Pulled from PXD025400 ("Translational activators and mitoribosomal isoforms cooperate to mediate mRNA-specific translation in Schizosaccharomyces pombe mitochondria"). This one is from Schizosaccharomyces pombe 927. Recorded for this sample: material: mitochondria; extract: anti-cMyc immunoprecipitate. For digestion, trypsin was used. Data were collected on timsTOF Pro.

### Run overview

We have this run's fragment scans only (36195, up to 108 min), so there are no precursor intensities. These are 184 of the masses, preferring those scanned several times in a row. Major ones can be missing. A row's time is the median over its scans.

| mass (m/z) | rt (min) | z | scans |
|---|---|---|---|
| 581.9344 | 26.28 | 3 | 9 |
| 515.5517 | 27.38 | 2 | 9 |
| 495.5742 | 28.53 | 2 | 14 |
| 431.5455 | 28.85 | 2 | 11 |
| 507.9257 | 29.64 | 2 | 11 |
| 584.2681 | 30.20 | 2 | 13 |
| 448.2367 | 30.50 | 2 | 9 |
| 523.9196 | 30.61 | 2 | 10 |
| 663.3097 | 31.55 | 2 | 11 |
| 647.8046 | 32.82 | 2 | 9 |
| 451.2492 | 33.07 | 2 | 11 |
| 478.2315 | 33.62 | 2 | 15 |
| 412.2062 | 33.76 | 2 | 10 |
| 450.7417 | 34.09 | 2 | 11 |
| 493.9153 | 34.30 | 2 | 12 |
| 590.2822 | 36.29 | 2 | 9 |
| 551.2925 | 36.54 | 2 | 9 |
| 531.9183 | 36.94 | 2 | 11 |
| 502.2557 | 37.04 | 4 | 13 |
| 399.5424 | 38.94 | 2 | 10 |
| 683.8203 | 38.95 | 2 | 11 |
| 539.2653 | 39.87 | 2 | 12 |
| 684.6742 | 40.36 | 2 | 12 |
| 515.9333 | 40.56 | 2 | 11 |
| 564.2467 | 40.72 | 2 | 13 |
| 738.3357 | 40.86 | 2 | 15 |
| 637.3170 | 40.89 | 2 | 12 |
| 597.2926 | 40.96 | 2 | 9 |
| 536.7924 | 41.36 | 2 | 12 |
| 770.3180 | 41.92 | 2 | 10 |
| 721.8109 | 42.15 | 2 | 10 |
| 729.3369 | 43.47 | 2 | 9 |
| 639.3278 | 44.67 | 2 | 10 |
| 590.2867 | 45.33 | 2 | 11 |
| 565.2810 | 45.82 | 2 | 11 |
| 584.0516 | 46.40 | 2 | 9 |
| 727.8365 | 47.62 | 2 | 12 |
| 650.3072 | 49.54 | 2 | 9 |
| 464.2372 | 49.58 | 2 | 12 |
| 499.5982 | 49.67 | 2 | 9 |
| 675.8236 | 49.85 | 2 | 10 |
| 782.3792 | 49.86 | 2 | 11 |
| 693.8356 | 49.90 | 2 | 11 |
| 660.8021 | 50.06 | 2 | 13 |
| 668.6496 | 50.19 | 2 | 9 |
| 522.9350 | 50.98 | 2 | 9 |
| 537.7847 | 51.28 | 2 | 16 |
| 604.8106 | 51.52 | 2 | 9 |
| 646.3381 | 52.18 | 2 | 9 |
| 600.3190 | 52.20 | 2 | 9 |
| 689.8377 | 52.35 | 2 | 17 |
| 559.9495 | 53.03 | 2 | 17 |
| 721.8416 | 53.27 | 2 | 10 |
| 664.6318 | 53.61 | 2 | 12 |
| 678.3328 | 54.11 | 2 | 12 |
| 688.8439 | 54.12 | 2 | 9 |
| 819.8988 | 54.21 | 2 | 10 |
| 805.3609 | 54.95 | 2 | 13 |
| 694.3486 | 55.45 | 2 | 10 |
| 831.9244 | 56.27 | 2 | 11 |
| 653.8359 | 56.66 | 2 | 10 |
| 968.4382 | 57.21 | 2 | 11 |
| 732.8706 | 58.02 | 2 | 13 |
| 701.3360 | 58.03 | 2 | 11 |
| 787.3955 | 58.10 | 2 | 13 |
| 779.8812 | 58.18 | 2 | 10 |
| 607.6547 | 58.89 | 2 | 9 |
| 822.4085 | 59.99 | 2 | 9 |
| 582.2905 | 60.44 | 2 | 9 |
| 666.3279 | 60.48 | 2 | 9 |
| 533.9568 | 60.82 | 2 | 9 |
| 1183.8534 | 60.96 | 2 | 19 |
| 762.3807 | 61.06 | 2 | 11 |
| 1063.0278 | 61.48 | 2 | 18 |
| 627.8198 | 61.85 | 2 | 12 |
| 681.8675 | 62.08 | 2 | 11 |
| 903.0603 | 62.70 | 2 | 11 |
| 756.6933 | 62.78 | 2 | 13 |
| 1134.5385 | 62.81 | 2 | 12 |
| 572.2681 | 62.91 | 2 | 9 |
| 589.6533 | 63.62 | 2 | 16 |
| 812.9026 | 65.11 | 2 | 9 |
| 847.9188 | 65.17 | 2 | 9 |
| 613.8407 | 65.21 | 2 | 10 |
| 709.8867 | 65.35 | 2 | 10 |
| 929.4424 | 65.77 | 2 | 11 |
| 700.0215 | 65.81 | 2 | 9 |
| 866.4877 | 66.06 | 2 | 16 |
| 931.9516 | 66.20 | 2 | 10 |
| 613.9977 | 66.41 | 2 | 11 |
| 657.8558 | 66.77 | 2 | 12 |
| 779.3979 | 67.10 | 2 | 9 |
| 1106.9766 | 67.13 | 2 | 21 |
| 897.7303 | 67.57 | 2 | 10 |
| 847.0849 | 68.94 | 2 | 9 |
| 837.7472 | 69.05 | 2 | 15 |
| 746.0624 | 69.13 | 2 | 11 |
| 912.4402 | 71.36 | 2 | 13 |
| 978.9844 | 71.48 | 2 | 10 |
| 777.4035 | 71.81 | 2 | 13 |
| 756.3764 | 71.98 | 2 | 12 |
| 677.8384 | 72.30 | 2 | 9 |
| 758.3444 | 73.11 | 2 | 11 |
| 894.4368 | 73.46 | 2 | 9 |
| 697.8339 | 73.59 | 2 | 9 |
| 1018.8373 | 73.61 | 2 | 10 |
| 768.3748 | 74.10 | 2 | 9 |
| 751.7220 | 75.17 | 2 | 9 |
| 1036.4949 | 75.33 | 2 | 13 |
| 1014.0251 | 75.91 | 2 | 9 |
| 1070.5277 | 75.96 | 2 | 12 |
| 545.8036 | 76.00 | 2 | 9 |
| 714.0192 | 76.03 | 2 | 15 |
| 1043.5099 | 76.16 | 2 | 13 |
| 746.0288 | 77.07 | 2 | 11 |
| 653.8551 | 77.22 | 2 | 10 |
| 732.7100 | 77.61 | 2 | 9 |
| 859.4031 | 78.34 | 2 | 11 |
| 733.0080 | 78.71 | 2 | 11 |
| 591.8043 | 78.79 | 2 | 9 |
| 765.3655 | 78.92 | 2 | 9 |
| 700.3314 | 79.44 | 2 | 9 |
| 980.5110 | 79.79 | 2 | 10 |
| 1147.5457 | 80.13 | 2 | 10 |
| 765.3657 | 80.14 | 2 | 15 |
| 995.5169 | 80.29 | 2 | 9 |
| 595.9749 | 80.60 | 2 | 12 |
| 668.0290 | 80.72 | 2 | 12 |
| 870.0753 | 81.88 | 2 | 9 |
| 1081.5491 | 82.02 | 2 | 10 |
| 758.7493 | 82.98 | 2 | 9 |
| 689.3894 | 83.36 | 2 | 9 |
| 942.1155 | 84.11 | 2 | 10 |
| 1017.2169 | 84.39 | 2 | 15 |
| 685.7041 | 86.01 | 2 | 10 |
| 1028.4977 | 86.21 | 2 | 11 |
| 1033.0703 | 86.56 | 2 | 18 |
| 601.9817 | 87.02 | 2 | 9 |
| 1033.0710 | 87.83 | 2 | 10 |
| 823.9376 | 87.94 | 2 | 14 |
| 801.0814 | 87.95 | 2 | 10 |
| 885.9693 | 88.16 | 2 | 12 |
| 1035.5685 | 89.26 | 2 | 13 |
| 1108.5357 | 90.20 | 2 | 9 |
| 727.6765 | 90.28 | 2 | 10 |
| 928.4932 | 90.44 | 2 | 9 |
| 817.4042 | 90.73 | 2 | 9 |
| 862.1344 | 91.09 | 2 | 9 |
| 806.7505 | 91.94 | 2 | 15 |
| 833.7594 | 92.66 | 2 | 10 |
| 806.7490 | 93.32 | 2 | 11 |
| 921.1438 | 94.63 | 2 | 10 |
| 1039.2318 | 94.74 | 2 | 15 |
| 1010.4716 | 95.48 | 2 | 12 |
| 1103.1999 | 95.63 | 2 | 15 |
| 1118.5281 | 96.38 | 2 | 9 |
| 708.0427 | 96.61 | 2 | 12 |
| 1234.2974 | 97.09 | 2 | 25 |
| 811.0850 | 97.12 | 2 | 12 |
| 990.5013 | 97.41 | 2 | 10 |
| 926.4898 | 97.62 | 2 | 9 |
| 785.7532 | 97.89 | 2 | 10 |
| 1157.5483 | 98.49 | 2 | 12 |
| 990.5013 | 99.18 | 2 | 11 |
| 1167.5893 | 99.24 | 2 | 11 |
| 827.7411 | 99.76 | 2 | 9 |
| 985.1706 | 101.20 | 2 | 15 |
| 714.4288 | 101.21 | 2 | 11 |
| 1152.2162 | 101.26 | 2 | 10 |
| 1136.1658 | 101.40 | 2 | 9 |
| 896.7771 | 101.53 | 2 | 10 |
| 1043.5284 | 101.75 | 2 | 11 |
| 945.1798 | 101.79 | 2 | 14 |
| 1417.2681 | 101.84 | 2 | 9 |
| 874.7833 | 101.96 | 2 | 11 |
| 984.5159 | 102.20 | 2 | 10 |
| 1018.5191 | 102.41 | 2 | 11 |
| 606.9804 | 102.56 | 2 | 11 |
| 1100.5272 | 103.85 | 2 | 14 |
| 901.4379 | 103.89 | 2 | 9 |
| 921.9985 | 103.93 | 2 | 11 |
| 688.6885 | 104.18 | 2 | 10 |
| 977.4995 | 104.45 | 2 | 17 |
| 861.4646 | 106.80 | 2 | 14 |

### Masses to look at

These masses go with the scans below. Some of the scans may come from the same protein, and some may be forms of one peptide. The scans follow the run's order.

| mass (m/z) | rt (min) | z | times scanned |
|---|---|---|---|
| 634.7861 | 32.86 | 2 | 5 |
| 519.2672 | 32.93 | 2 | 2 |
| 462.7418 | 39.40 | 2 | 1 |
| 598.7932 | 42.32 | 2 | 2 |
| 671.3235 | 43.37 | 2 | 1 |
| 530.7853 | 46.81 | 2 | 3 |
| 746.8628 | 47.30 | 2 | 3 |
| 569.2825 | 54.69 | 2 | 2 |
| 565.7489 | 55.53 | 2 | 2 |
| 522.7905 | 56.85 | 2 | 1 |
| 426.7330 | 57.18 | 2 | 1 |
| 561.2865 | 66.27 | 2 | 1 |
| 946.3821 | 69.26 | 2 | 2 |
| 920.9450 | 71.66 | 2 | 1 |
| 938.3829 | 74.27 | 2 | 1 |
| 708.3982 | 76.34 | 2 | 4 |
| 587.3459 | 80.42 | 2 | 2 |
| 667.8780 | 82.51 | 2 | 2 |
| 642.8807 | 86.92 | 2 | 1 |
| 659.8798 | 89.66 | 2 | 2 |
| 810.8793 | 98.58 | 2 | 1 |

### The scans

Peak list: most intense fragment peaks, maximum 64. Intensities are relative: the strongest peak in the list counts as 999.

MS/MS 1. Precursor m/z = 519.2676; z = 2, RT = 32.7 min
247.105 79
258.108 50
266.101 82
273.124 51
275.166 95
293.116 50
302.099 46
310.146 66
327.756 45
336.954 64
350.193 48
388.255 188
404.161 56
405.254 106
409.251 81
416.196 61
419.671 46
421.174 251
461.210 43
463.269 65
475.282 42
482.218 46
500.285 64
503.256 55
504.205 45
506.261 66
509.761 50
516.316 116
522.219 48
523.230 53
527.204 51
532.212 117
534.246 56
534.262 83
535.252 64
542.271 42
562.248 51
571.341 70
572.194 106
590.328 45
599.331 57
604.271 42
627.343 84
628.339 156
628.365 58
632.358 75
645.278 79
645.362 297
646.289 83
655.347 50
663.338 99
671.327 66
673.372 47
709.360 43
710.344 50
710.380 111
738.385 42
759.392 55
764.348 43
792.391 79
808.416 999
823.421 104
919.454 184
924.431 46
Matched peaks: y2 = 275.166 | y3 = 388.255 | int QYE = 421.174 | b4-H2O = 504.205 | y4 = 516.316 | b4 = 522.219 | y5-H2O = 627.343 | y5-NH3 = 628.339 | y5 = 645.362 | y6 = 808.416 | y7-NH3 = 919.454
Putative IDs:
1. TQYEQLQK, almost certain
Source protein: Mitochondrial inner membrane protein oxa1-1 (oxa101, O14300)

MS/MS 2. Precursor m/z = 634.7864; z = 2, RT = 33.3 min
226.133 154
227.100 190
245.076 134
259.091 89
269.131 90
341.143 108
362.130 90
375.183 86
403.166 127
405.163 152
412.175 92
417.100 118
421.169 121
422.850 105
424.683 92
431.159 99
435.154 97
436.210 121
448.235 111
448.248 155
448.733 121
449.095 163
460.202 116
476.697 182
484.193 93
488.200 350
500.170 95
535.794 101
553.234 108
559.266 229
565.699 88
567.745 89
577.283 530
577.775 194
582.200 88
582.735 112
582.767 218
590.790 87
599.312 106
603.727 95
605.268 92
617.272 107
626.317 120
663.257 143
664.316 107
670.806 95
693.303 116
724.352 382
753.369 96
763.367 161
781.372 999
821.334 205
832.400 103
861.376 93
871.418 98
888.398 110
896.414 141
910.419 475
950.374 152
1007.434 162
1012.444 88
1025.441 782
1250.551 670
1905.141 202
Matched peaks: b2-NH3 = 227.100 | int DE = 245.076 | int EE = 259.091 | b3-H2O = 341.143 | a4 = 460.202 | b4 = 488.200 | y5 = 577.283 | y6 = 724.352 | y7-H2O = 763.367 | y7 = 781.372 | b7 = 821.334 | y8 = 910.419 | b8 = 950.374 | y9-H2O = 1007.434 | y9 = 1025.441
Putative IDs:
1. DKDEGFEEATK, almost certain
Source protein: Protein kes1 (kes1, O74178)

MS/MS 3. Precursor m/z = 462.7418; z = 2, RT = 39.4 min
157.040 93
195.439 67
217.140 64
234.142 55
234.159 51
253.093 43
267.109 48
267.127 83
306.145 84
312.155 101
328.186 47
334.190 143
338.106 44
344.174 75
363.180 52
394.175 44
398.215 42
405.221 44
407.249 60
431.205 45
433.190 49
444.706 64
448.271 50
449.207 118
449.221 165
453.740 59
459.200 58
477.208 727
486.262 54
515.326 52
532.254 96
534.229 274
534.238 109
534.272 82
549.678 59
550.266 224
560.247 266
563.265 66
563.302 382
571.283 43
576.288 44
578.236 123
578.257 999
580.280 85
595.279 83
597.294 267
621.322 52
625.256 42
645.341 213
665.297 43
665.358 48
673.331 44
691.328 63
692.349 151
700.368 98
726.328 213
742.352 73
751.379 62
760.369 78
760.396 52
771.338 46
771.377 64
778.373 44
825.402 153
Matched peaks: y2 = 234.142 | int HD = 253.093 | a3 = 334.190 | b3-H2O = 344.174 | y7-H2O(2+) = 398.215 | y4 = 448.271 | precursor-H2O(2+) = 453.740 | b4-H2O = 459.200 | b4 = 477.208 | b5-H2O = 560.247 | y5 = 563.302 | b5 = 578.257 | b6-H2O = 673.331 | b6 = 691.328 | y6 = 700.368 | b7-H2O = 760.369 | b7 = 778.373
Putative IDs:
1. (-17.03)-QLHDTISK, almost certain
Source protein: Endosomal protein P24B (emp24, Q9P7I9)

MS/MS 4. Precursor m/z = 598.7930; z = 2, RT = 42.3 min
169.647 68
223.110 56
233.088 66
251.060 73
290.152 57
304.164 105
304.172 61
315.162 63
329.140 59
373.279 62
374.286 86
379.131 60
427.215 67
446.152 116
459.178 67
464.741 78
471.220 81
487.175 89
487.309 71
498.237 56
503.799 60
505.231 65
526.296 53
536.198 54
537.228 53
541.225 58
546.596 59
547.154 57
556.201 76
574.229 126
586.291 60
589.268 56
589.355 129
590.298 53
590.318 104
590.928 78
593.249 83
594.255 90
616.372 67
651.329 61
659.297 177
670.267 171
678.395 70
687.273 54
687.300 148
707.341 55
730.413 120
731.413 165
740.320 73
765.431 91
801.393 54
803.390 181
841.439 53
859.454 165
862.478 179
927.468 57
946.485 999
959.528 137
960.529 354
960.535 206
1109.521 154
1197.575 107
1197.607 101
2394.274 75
Matched peaks: a2 = 223.110 | b2-H2O = 233.088 | y3 = 373.279 | int SEND = 446.152 | y8-H2O(2+) = 464.741 | int NDQI = 471.220 | y5 = 616.372 | y6 = 730.413 | y7-H2O = 841.439 | y7 = 859.454 | y8 = 946.485
Putative IDs:
1. SYSENDQIIK, almost certain
Source protein: E3 ubiquitin-protein ligase pub1 (pub1, Q92462)
Looks chimeric with: HTPPSGSIFVR [z=2] - y6 = 678.395 | y7 = 765.431 | y8 = 862.478 | y9 = 959.528

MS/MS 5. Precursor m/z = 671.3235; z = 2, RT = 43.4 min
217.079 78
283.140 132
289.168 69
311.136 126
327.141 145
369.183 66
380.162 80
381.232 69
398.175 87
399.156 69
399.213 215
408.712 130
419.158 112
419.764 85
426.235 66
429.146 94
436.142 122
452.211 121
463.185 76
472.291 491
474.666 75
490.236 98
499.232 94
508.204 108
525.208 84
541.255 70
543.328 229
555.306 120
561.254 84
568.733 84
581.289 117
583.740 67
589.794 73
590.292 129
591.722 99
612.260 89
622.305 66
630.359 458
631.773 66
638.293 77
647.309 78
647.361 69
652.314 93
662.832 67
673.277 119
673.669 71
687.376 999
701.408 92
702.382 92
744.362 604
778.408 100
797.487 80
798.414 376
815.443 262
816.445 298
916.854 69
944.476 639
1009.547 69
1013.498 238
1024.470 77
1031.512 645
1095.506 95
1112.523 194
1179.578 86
Matched peaks: a2 = 283.140 | b2 = 311.136 | b3-H2O = 380.162 | b3 = 398.175 | y8-H2O(2+) = 399.213 | y4 = 472.291 | y5 = 543.328 | y11-NH3(2+) = 581.289 | y11(2+) = 589.794 | y6 = 630.359 | y7 = 687.376 | y8-NH3 = 798.414 | y8 = 815.443 | y9 = 944.476 | y10-H2O = 1013.498 | y10 = 1031.512
Putative IDs:
1. YFSEQGSAPVTR, almost certain
Source protein: UBP9-binding protein bun107 (bun107, Q09731)

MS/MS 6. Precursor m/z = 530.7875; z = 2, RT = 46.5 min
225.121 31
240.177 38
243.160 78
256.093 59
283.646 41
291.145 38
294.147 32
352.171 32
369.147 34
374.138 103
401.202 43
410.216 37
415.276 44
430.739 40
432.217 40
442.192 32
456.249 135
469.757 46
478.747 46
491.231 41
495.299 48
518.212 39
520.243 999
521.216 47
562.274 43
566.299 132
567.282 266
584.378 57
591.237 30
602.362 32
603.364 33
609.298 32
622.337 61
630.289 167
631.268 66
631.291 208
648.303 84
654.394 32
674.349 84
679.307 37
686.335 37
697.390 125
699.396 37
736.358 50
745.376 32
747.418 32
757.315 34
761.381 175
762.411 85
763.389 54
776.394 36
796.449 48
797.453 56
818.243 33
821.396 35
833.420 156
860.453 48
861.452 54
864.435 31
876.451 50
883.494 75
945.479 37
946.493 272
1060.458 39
Matched peaks: y2 = 294.147 | int PEM(+15.99) = 374.138 | y7(2+) = 430.739 | y4 = 520.243 | y5-H2O = 630.289 | y5-NH3 = 631.268 | y5 = 648.303 | y6-CH4SO = 697.390 | y6 = 761.381 | y7 = 860.453
Putative IDs:
1. LSVIQPEM(+15.99)K, almost certain
Source protein: Mitochondrial inner membrane protein oxa1-1 (oxa101, O14300)

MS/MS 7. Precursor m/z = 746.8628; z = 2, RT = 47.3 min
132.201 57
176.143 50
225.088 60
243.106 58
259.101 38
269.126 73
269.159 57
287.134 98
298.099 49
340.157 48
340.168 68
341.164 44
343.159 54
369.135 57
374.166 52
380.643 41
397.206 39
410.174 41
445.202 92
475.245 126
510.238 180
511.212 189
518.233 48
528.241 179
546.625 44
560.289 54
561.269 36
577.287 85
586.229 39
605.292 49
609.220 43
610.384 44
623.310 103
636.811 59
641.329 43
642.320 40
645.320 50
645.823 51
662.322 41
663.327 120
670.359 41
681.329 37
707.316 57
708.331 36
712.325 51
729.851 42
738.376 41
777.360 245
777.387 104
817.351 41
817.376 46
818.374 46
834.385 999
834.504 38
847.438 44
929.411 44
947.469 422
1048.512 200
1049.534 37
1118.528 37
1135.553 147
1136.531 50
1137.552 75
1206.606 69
Matched peaks: b3-H2O = 269.126 | b3 = 287.134 | b4-H2O = 340.157 | int NTAS = 374.166 | b5 = 445.202 | y3 = 475.245 | b6-H2O = 528.241 | b7-H2O = 641.329 | b7-NH3 = 642.320 | y5-H2O = 645.320 | y5 = 663.327 | y6 = 777.360 | y7-NH3 = 817.351 | y7 = 834.385 | y8 = 947.469 | y9 = 1048.512 | y10-NH3 = 1118.528 | y10 = 1135.553 | y11 = 1206.606
Putative IDs:
1. ANTASTIGNSTNWR, almost certain
Source protein: Mitochondrial inner membrane protein oxa1-1 (oxa101, O14300)

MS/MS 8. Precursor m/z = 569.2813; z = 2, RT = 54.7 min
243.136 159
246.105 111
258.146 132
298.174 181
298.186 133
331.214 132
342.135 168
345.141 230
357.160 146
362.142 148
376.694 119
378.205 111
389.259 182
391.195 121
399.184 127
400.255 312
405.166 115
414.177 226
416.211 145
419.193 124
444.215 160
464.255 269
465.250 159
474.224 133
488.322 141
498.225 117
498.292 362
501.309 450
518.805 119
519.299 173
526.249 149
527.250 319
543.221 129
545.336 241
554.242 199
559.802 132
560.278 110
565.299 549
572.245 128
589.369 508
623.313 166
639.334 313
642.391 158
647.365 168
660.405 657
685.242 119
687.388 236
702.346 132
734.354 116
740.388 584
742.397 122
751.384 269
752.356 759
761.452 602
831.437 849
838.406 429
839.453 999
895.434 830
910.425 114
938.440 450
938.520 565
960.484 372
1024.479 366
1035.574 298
Matched peaks: b2 = 243.136 | y4-CH4SO = 400.255 | y4 = 464.255 | precursor-H2O(2+) = 560.278 | y5 = 565.299 | y6-CH4SO = 687.388 | y6-NH3 = 734.354 | y6 = 751.384 | y8-CH4SO = 831.437 | y7 = 838.406 | y8 = 895.434 | y9-CH4SO = 960.484 | y9 = 1024.479
Putative IDs:
1. IEGSWTGM(+15.99)LK, almost certain
Source protein: Protein kes1 (kes1, O74178)

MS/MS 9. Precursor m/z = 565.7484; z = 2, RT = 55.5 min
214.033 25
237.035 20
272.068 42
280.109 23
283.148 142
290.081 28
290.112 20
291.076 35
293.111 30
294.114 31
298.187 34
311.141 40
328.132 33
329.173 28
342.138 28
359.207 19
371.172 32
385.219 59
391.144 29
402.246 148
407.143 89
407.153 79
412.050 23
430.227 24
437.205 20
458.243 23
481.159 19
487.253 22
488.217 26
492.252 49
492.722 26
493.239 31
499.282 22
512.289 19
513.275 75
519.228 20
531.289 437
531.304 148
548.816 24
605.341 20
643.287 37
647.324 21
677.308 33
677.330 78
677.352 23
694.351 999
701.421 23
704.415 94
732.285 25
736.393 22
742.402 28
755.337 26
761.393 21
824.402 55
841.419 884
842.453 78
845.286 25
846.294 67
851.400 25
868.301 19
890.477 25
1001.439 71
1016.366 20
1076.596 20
Matched peaks: b2-H2O = 272.068 | b2 = 290.081 | int YE = 293.111 | int FY = 311.141 | y3-NH3 = 385.219 | y3 = 402.246 | int YEN = 407.153 | y4-H2O = 513.275 | y4 = 531.289 | y5-NH3 = 677.330 | y5 = 694.351 | y6 = 841.419
Putative IDs:
1. EC(+57.02)FYENLR, almost certain
Source protein: Endosomal protein P24B (emp24, Q9P7I9)

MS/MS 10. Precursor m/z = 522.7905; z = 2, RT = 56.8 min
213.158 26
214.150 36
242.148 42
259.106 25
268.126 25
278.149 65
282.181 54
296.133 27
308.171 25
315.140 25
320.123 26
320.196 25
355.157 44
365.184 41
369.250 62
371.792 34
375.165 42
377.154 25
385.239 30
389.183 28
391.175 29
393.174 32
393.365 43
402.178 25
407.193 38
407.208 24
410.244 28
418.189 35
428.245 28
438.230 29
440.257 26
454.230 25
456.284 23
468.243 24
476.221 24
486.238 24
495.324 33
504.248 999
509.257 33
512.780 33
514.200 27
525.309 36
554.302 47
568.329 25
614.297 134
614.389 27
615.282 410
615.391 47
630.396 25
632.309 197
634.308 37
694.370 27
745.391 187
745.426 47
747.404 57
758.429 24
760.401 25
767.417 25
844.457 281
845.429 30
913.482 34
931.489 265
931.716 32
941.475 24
Against scan 6, this peptide measures about 15.99 Da lighter. Shifted by that mass: that scan's y2 to 278.149, y4 to 504.248, y5 to 632.309, y6 to 745.391, y7 to 844.457.
Matched peaks: int VI = 213.158 | int IQ = 242.148 | y2 = 278.149 | b3-H2O = 282.181 | int QPE = 355.157 | y3-H2O = 389.183 | y3 = 407.193 | int IQPE = 468.243 | y4-H2O = 486.238 | y4 = 504.248 | y5-H2O = 614.297 | y5-NH3 = 615.282 | y5 = 632.309 | y6 = 745.391 | b7 = 767.417 | y7 = 844.457 | y8-H2O = 913.482 | y8 = 931.489
Putative IDs:
1. LSVIQPEMK, almost certain
Source protein: Mitochondrial inner membrane protein oxa1-1 (oxa101, O14300)

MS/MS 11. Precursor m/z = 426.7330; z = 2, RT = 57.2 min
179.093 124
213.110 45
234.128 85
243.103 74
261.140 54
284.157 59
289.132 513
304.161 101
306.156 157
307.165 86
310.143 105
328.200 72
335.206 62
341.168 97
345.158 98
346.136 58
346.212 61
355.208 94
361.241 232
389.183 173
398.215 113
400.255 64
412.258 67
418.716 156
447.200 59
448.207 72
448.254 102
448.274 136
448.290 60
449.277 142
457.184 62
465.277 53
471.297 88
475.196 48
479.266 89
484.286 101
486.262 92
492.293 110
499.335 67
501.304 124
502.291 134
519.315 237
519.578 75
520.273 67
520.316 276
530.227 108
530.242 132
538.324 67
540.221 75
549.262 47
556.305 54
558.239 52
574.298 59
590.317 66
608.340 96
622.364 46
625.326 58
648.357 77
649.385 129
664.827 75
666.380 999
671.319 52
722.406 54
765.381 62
Matched peaks: a2 = 306.156 | y3 = 361.241 | y4 = 448.274 | y5-H2O = 501.304 | y5-NH3 = 502.291 | y5 = 519.315 | y6 = 666.380
Putative IDs:
1. WFASTLK, highly likely
Source protein: Protein kes1 (kes1, O74178)

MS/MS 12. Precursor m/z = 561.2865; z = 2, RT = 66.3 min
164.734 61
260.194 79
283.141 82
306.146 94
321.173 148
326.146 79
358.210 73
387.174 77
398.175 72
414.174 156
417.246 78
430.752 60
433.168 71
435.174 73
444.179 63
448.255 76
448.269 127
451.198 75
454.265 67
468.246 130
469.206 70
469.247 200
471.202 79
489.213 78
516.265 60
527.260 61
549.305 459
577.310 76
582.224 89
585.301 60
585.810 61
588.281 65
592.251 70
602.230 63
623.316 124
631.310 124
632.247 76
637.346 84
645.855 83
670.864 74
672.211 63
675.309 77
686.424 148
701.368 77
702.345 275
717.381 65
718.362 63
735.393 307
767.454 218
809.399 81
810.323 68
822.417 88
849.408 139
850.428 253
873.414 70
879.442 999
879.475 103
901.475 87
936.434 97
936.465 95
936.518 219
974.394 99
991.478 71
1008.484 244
Compared with scan 8, the neutral mass is about 15.99 Da lighter. Shifted by that mass: scan 8's y4 to 448.255, y5 to 549.305, y6 to 735.393, y7 to 822.417, y8 to 879.442.
Matched peaks: y2 = 260.194 | y4 = 448.255 | y5 = 549.305 | y6-H2O = 717.381 | y6-NH3 = 718.362 | y6 = 735.393 | y7 = 822.417 | y8 = 879.442 | y9 = 1008.484
Putative IDs:
1. IEGSWTGMLK, almost certain
Source protein: Protein kes1 (kes1, O74178)
Looks chimeric with: LASFAYFSSK [z=2] - y4 = 468.246 | y5 = 631.310 | y6 = 702.345 | y7 = 849.408

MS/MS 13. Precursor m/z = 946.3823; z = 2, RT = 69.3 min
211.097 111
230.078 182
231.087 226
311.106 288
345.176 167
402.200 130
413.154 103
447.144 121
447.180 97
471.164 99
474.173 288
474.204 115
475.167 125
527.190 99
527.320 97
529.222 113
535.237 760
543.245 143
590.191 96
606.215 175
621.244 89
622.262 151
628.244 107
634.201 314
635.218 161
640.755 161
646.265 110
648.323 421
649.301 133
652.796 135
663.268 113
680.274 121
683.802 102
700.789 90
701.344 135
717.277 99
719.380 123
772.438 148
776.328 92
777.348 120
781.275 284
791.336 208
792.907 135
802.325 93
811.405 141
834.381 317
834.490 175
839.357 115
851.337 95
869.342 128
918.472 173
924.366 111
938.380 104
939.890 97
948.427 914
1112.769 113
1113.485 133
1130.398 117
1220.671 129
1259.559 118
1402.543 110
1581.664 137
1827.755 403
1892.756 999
Matched peaks: b2 = 311.106 | y3-H2O = 345.176 | y4-H2O = 402.200 | b3 = 474.173 | y5 = 535.237 | b4 = 634.201 | y6 = 648.323 | y12-H2O(2+) = 700.789 | y7-H2O = 701.344 | b5-CH4SO = 717.277 | b5 = 781.275 | y13(2+) = 791.336 | y8 = 834.381 | y9 = 948.427 | y13 = 1581.664
Putative IDs:
1. YM(+15.99)YC(+57.02)FYNDALDGESK, almost certain
Source protein: Endosomal protein P24B (emp24, Q9P7I9)

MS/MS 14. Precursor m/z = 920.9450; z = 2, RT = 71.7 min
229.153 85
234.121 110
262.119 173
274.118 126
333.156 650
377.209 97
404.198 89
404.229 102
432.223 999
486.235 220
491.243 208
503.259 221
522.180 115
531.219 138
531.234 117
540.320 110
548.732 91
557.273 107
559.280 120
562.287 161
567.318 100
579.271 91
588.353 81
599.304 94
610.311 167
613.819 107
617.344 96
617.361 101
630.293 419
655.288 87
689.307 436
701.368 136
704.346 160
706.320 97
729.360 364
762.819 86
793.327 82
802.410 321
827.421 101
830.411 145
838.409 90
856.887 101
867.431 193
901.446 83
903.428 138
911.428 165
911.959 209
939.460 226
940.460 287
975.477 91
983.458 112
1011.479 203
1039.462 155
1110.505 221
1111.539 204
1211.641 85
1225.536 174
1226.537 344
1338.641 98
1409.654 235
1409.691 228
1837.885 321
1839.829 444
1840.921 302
Matched peaks: a2 = 234.121 | b2 = 262.119 | b3 = 333.156 | a4 = 404.229 | b4 = 432.223 | b5-NH3 = 486.235 | y4 = 491.243 | b5 = 503.259 | y5 = 562.287 | y7 = 704.346 | b8 = 802.410 | y8 = 867.431 | y10 = 1039.462 | y11 = 1110.505 | y12 = 1225.536 | y13 = 1338.641 | y14 = 1409.654
Putative IDs:
1. NFAVALDAGDYAAASQEK, almost certain
Source protein: Protein kes1 (kes1, O74178)

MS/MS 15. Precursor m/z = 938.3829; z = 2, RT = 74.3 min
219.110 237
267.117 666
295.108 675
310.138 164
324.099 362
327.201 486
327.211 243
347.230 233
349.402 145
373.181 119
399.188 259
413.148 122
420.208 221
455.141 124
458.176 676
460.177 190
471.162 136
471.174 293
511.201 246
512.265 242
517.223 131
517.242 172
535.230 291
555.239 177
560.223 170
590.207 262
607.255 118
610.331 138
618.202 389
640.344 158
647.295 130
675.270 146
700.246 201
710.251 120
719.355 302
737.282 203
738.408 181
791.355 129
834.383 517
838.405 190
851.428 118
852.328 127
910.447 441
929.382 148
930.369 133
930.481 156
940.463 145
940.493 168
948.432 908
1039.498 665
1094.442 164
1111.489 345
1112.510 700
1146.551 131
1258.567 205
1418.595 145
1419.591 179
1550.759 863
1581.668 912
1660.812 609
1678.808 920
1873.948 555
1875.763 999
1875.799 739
Compared with scan 13, this peptide measures about 16.00 Da lighter. Shared peaks include scan 13's y5, y8, y9 and y13. Moved by the same mass: that scan's b2 to 295.108, b3 to 458.176, b4 to 618.202.
Matched peaks: a2 = 267.117 | b2 = 295.108 | y4 = 420.208 | int MYC(+57.02) = 455.141 | b3 = 458.176 | y5-H2O = 517.223 | y5 = 535.230 | a4 = 590.207 | b4 = 618.202 | y7 = 719.355 | y8 = 834.383 | precursor-H2O(2+) = 929.382 | y9 = 948.432 | y10-NH3 = 1094.442 | y10 = 1111.489 | y11 = 1258.567 | y12 = 1418.595 | y12+i = 1419.591 | y13 = 1581.668 | precursor = 1875.763
Putative IDs:
1. YMYC(+57.02)FYNDALDGESK, almost certain
Source protein: Endosomal protein P24B (emp24, Q9P7I9)

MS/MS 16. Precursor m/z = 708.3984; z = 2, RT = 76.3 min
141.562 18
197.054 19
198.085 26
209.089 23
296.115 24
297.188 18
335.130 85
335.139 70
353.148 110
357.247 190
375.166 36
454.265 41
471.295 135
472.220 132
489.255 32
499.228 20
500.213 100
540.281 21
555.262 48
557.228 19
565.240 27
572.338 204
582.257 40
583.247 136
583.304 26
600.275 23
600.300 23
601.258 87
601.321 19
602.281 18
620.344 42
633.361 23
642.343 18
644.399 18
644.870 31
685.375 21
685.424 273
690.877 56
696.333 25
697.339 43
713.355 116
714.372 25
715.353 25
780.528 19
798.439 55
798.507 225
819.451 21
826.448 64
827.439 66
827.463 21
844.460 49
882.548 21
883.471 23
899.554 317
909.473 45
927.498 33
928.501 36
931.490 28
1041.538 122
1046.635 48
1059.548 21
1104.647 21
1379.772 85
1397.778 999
Matched peaks: b2-NH3 = 209.089 | b4-NH3 = 353.148 | y3 = 357.247 | y4-NH3 = 454.265 | y4 = 471.295 | b5-H2O = 499.228 | b5-NH3 = 500.213 | y5 = 572.338 | b6-H2O = 600.275 | b6-NH3 = 601.258 | y6 = 685.424 | b7-H2O = 713.355 | y7 = 798.507 | b8-H2O = 826.448 | b8-NH3 = 827.439 | b8 = 844.460 | y8 = 899.554 | b9-H2O = 927.498 | b9-H2O+i = 928.501 | b10-H2O = 1041.538 | y9 = 1046.635 | b10 = 1059.548
Putative IDs:
1. QPSGFTLITNPIK, almost certain
Source protein: Mitochondrial inner membrane protein oxa1-1 (oxa101, O14300)

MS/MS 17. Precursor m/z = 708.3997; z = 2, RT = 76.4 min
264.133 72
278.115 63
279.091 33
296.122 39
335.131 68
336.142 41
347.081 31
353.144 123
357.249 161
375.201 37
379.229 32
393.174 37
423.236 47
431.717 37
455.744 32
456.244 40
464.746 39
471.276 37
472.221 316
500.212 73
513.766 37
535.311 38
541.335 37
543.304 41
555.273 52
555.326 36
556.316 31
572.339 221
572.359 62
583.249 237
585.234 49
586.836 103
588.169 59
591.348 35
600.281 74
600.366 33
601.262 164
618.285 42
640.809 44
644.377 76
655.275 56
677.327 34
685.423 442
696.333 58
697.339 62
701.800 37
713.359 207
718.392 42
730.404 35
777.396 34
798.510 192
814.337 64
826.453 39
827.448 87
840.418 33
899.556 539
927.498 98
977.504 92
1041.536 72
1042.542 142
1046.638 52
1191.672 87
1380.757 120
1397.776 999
Same precursor as scan 16 and at about the same time. Recurring here: that scan's y3, y5, y6, y7, y8 and y9.
Matched peaks: b3-NH3 = 296.122 | b4-NH3 = 353.144 | y3 = 357.249 | int SGFT = 393.174 | b5-NH3 = 500.212 | y5 = 572.339 | y11-H2O(2+) = 586.836 | b6-H2O = 600.281 | b6-NH3 = 601.262 | b6 = 618.285 | y12(2+) = 644.377 | y6 = 685.423 | b7-H2O = 713.359 | y7 = 798.510 | b8-H2O = 826.453 | y8 = 899.556 | b9-H2O = 927.498 | b10-H2O = 1041.536 | y9 = 1046.638
Putative IDs:
1. QPSGFTLITNPIK, almost certain
Source protein: Mitochondrial inner membrane protein oxa1-1 (oxa101, O14300)

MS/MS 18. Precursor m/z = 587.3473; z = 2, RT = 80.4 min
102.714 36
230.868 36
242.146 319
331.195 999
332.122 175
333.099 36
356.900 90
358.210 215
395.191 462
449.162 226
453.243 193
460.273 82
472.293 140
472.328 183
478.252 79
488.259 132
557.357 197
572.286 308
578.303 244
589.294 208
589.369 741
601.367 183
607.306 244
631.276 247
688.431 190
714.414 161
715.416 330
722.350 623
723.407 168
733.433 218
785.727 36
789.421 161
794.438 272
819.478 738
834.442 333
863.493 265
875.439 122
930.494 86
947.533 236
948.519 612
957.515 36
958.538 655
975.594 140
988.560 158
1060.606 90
Matched peaks: y3 = 331.195 | y5-H2O = 589.294 | y5 = 607.306 | y7 = 834.442 | y8-NH3 = 930.494 | y8 = 947.533 | y9 = 1060.606
Putative IDs:
1. LLLLNEFPSK, almost certain
Source protein: UBP9-binding protein bun107 (bun107, Q09731)

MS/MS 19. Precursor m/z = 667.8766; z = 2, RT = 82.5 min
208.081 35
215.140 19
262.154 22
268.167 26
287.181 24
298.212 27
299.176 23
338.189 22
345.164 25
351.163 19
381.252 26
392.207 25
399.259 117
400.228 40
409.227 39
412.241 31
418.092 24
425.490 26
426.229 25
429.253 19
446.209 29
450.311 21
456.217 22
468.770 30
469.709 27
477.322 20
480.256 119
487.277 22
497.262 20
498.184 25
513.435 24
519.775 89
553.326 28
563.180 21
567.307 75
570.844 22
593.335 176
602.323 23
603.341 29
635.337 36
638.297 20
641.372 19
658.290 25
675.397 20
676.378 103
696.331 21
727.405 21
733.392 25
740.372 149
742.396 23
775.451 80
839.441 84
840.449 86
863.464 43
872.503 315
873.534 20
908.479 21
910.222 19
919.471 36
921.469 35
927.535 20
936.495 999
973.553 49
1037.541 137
Matched peaks: int LT = 215.140 | b3 = 298.212 | b4-H2O = 381.252 | b4 = 399.259 | y4 = 480.256 | y10-NH3(2+) = 567.307 | y5 = 593.335 | y6-CH4SO = 676.378 | y6 = 740.372 | y7 = 839.441 | y7+i = 840.449 | y8-NH3 = 919.471 | y8 = 936.495 | y9 = 1037.541
Putative IDs:
1. LALTPVM(+15.99)IASFR, almost certain
Source protein: Mitochondrial inner membrane protein oxa1-1 (oxa101, O14300)

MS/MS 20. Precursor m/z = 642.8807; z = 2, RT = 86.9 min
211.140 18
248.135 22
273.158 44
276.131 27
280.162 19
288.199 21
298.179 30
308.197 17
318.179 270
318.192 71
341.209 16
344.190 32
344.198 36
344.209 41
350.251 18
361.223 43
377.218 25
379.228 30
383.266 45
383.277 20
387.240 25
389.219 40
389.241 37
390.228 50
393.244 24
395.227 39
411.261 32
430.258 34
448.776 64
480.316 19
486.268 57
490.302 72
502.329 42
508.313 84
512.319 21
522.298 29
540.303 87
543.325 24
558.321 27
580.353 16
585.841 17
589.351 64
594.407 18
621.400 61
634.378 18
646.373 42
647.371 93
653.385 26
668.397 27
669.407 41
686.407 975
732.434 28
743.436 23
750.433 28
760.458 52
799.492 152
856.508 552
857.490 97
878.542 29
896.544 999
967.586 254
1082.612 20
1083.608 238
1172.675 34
Matched peaks: int PLP = 308.197 | b3 = 318.179 | a4 = 361.223 | b4 = 389.219 | y3 = 389.241 | int PLPS = 395.227 | int LPSI = 411.261 | y8(2+) = 448.776 | b5 = 486.268 | y4 = 502.329 | int PLPSI = 508.313 | int PSIIE = 540.303 | y5 = 589.351 | int PLPSII = 621.400 | precursor-NH3(2+) = 634.378 | y6-H2O = 668.397 | y6 = 686.407 | y7 = 799.492 | y8-H2O = 878.542 | y8 = 896.544 | y9 = 967.586
Putative IDs:
1. LGFAPLPSIIEK, almost certain
Source protein: Mitochondrial inner membrane protein oxa1-1 (oxa101, O14300)

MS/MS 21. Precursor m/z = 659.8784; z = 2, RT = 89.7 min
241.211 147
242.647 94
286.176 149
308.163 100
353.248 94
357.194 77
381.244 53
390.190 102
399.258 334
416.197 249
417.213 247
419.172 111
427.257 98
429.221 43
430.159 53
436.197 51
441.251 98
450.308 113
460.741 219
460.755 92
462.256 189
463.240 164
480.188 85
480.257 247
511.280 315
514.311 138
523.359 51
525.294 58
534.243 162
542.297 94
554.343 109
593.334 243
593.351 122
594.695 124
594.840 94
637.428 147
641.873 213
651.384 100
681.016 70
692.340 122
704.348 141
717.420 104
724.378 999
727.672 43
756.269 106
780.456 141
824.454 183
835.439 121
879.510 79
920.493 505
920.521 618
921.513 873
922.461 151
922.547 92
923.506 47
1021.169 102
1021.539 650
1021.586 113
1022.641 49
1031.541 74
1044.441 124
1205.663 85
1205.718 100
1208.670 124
Compared with scan 19, this peptide measures about 16.00 Da lighter. Recurring here: that scan's b4, y4 and y5. Shifted by that mass: that scan's y6 to 724.378, y8 to 920.493, y9 to 1021.539.
Matched peaks: int ALT = 286.176 | b4-H2O = 381.244 | b4 = 399.258 | int PVMI = 441.251 | y8(2+) = 460.755 | y4 = 480.257 | y9(2+) = 511.280 | y5 = 593.334 | y6 = 724.378 | y8 = 920.493 | y9 = 1021.539 | y11 = 1205.663
Putative IDs:
1. LALTPVMIASFR, almost certain
Source protein: Mitochondrial inner membrane protein oxa1-1 (oxa101, O14300)

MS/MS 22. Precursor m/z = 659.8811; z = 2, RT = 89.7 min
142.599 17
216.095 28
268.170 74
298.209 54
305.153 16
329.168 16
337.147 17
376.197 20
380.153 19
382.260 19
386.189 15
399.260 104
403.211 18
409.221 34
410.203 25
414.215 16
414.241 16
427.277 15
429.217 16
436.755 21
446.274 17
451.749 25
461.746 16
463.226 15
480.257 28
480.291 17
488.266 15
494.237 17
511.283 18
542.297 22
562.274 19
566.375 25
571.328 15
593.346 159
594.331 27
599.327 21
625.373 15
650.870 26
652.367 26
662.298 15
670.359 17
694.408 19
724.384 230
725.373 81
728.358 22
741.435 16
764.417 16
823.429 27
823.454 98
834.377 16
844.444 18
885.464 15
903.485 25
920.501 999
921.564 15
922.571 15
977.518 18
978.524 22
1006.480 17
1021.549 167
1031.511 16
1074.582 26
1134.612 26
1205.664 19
The same precursor as scan 21 and at about the same time. The peaks in common include scan 21's b4, y4, y5, y6, y8, y9, y9(2+) and y11.
Matched peaks: b3 = 298.209 | b4 = 399.260 | y3 = 409.221 | int TPVM = 429.217 | y8-H2O(2+) = 451.749 | y4-NH3 = 463.226 | y4 = 480.257 | y9(2+) = 511.283 | y5 = 593.346 | y11-H2O(2+) = 594.331 | precursor-H2O(2+) = 650.870 | y6 = 724.384 | y7 = 823.454 | y8-NH3 = 903.485 | y8 = 920.501 | y9 = 1021.549 | y10 = 1134.612 | y11 = 1205.664
Putative IDs:
1. LALTPVMIASFR, almost certain
Source protein: Mitochondrial inner membrane protein oxa1-1 (oxa101, O14300)

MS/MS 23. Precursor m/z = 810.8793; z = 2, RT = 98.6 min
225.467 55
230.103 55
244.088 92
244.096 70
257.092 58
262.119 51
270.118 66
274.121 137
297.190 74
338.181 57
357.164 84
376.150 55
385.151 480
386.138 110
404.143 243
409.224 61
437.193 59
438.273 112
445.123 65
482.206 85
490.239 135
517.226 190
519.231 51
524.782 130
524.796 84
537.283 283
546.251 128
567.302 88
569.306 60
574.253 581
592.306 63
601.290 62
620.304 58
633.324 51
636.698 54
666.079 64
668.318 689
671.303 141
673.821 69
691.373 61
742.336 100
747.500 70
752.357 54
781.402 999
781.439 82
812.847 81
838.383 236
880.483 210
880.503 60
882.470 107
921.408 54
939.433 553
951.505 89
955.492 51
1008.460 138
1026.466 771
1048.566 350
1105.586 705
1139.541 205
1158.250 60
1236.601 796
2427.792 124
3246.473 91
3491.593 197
Matched peaks: b6-NH3 = 601.290 | b12-H2O(2+) = 671.303 | y6 = 742.336 | y13-H2O(2+) = 752.357 | y7-H2O = 838.383 | b9-H2O = 1008.460 | b9 = 1026.466 | b10 = 1139.541
Putative IDs:
1. VSSKESFNM(+15.99)LGYDK, less likely
Source protein: Uncharacterized protein C6B1.03c (SPBC6B1.03c, O43067), if the peptide is right

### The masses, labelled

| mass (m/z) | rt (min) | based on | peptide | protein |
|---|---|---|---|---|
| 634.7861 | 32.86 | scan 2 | DKDEGFEEATK | kes1 |
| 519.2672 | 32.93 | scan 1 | TQYEQLQK | oxa101 |
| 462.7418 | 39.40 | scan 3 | (-17.03)-QLHDTISK | emp24 |
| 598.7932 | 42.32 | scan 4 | SYSENDQIIK | pub1 |
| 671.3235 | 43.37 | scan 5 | YFSEQGSAPVTR | bun107 |
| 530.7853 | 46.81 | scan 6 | LSVIQPEM(+15.99)K | oxa101 |
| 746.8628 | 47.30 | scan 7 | ANTASTIGNSTNWR | oxa101 |
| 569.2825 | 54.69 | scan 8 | IEGSWTGM(+15.99)LK | kes1 |
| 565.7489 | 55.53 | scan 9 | EC(+57.02)FYENLR | emp24 |
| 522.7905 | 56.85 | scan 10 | LSVIQPEMK | oxa101 |
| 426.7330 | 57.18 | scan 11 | WFASTLK | kes1 |
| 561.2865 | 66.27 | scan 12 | IEGSWTGMLK | kes1 |
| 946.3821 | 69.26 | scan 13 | YM(+15.99)YC(+57.02)FYNDALDGESK | emp24 |
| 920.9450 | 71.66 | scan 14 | NFAVALDAGDYAAASQEK | kes1 |
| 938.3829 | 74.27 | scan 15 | YMYC(+57.02)FYNDALDGESK | emp24 |
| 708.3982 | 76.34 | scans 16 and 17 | QPSGFTLITNPIK | oxa101 |
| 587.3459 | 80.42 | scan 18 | LLLLNEFPSK | bun107 |
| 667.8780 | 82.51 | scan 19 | LALTPVM(+15.99)IASFR | oxa101 |
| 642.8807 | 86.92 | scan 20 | LGFAPLPSIIEK | oxa101 |
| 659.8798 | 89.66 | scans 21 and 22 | LALTPVMIASFR | oxa101 |
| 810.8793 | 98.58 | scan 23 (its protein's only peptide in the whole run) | VSSKESFNM(+15.99)LGYDK (only a guess) | SPBC6B1.03c, if the peptide is right (rests on one peptide) |

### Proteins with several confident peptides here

- Scans 1, 6, 7, 10, 16, 17, 19, 20, 21 and 22: 6 peptides of Mitochondrial inner membrane protein oxa1-1 (oxa101, O14300). These scans cover residues 99-110, 115-123, 228-241, 289-313 and 328-335 of its 374 residues.
- Scans 2, 8, 11, 12 and 14: 4 peptides of Protein kes1 (kes1, O74178). These scans cover residues 89-95, 262-271, 316-333 and 363-373 of its 388 residues.
- Scans 3, 9, 13 and 15: 3 peptides of Endosomal protein P24B (emp24, Q9P7I9). These scans cover residues 32-39, 91-105 and 134-141 of its 199 residues.
- Scans 5 and 18: 2 peptides of UBP9-binding protein bun107 (bun107, Q09731). These scans cover residues 34-45 and 845-854 of its 962 residues.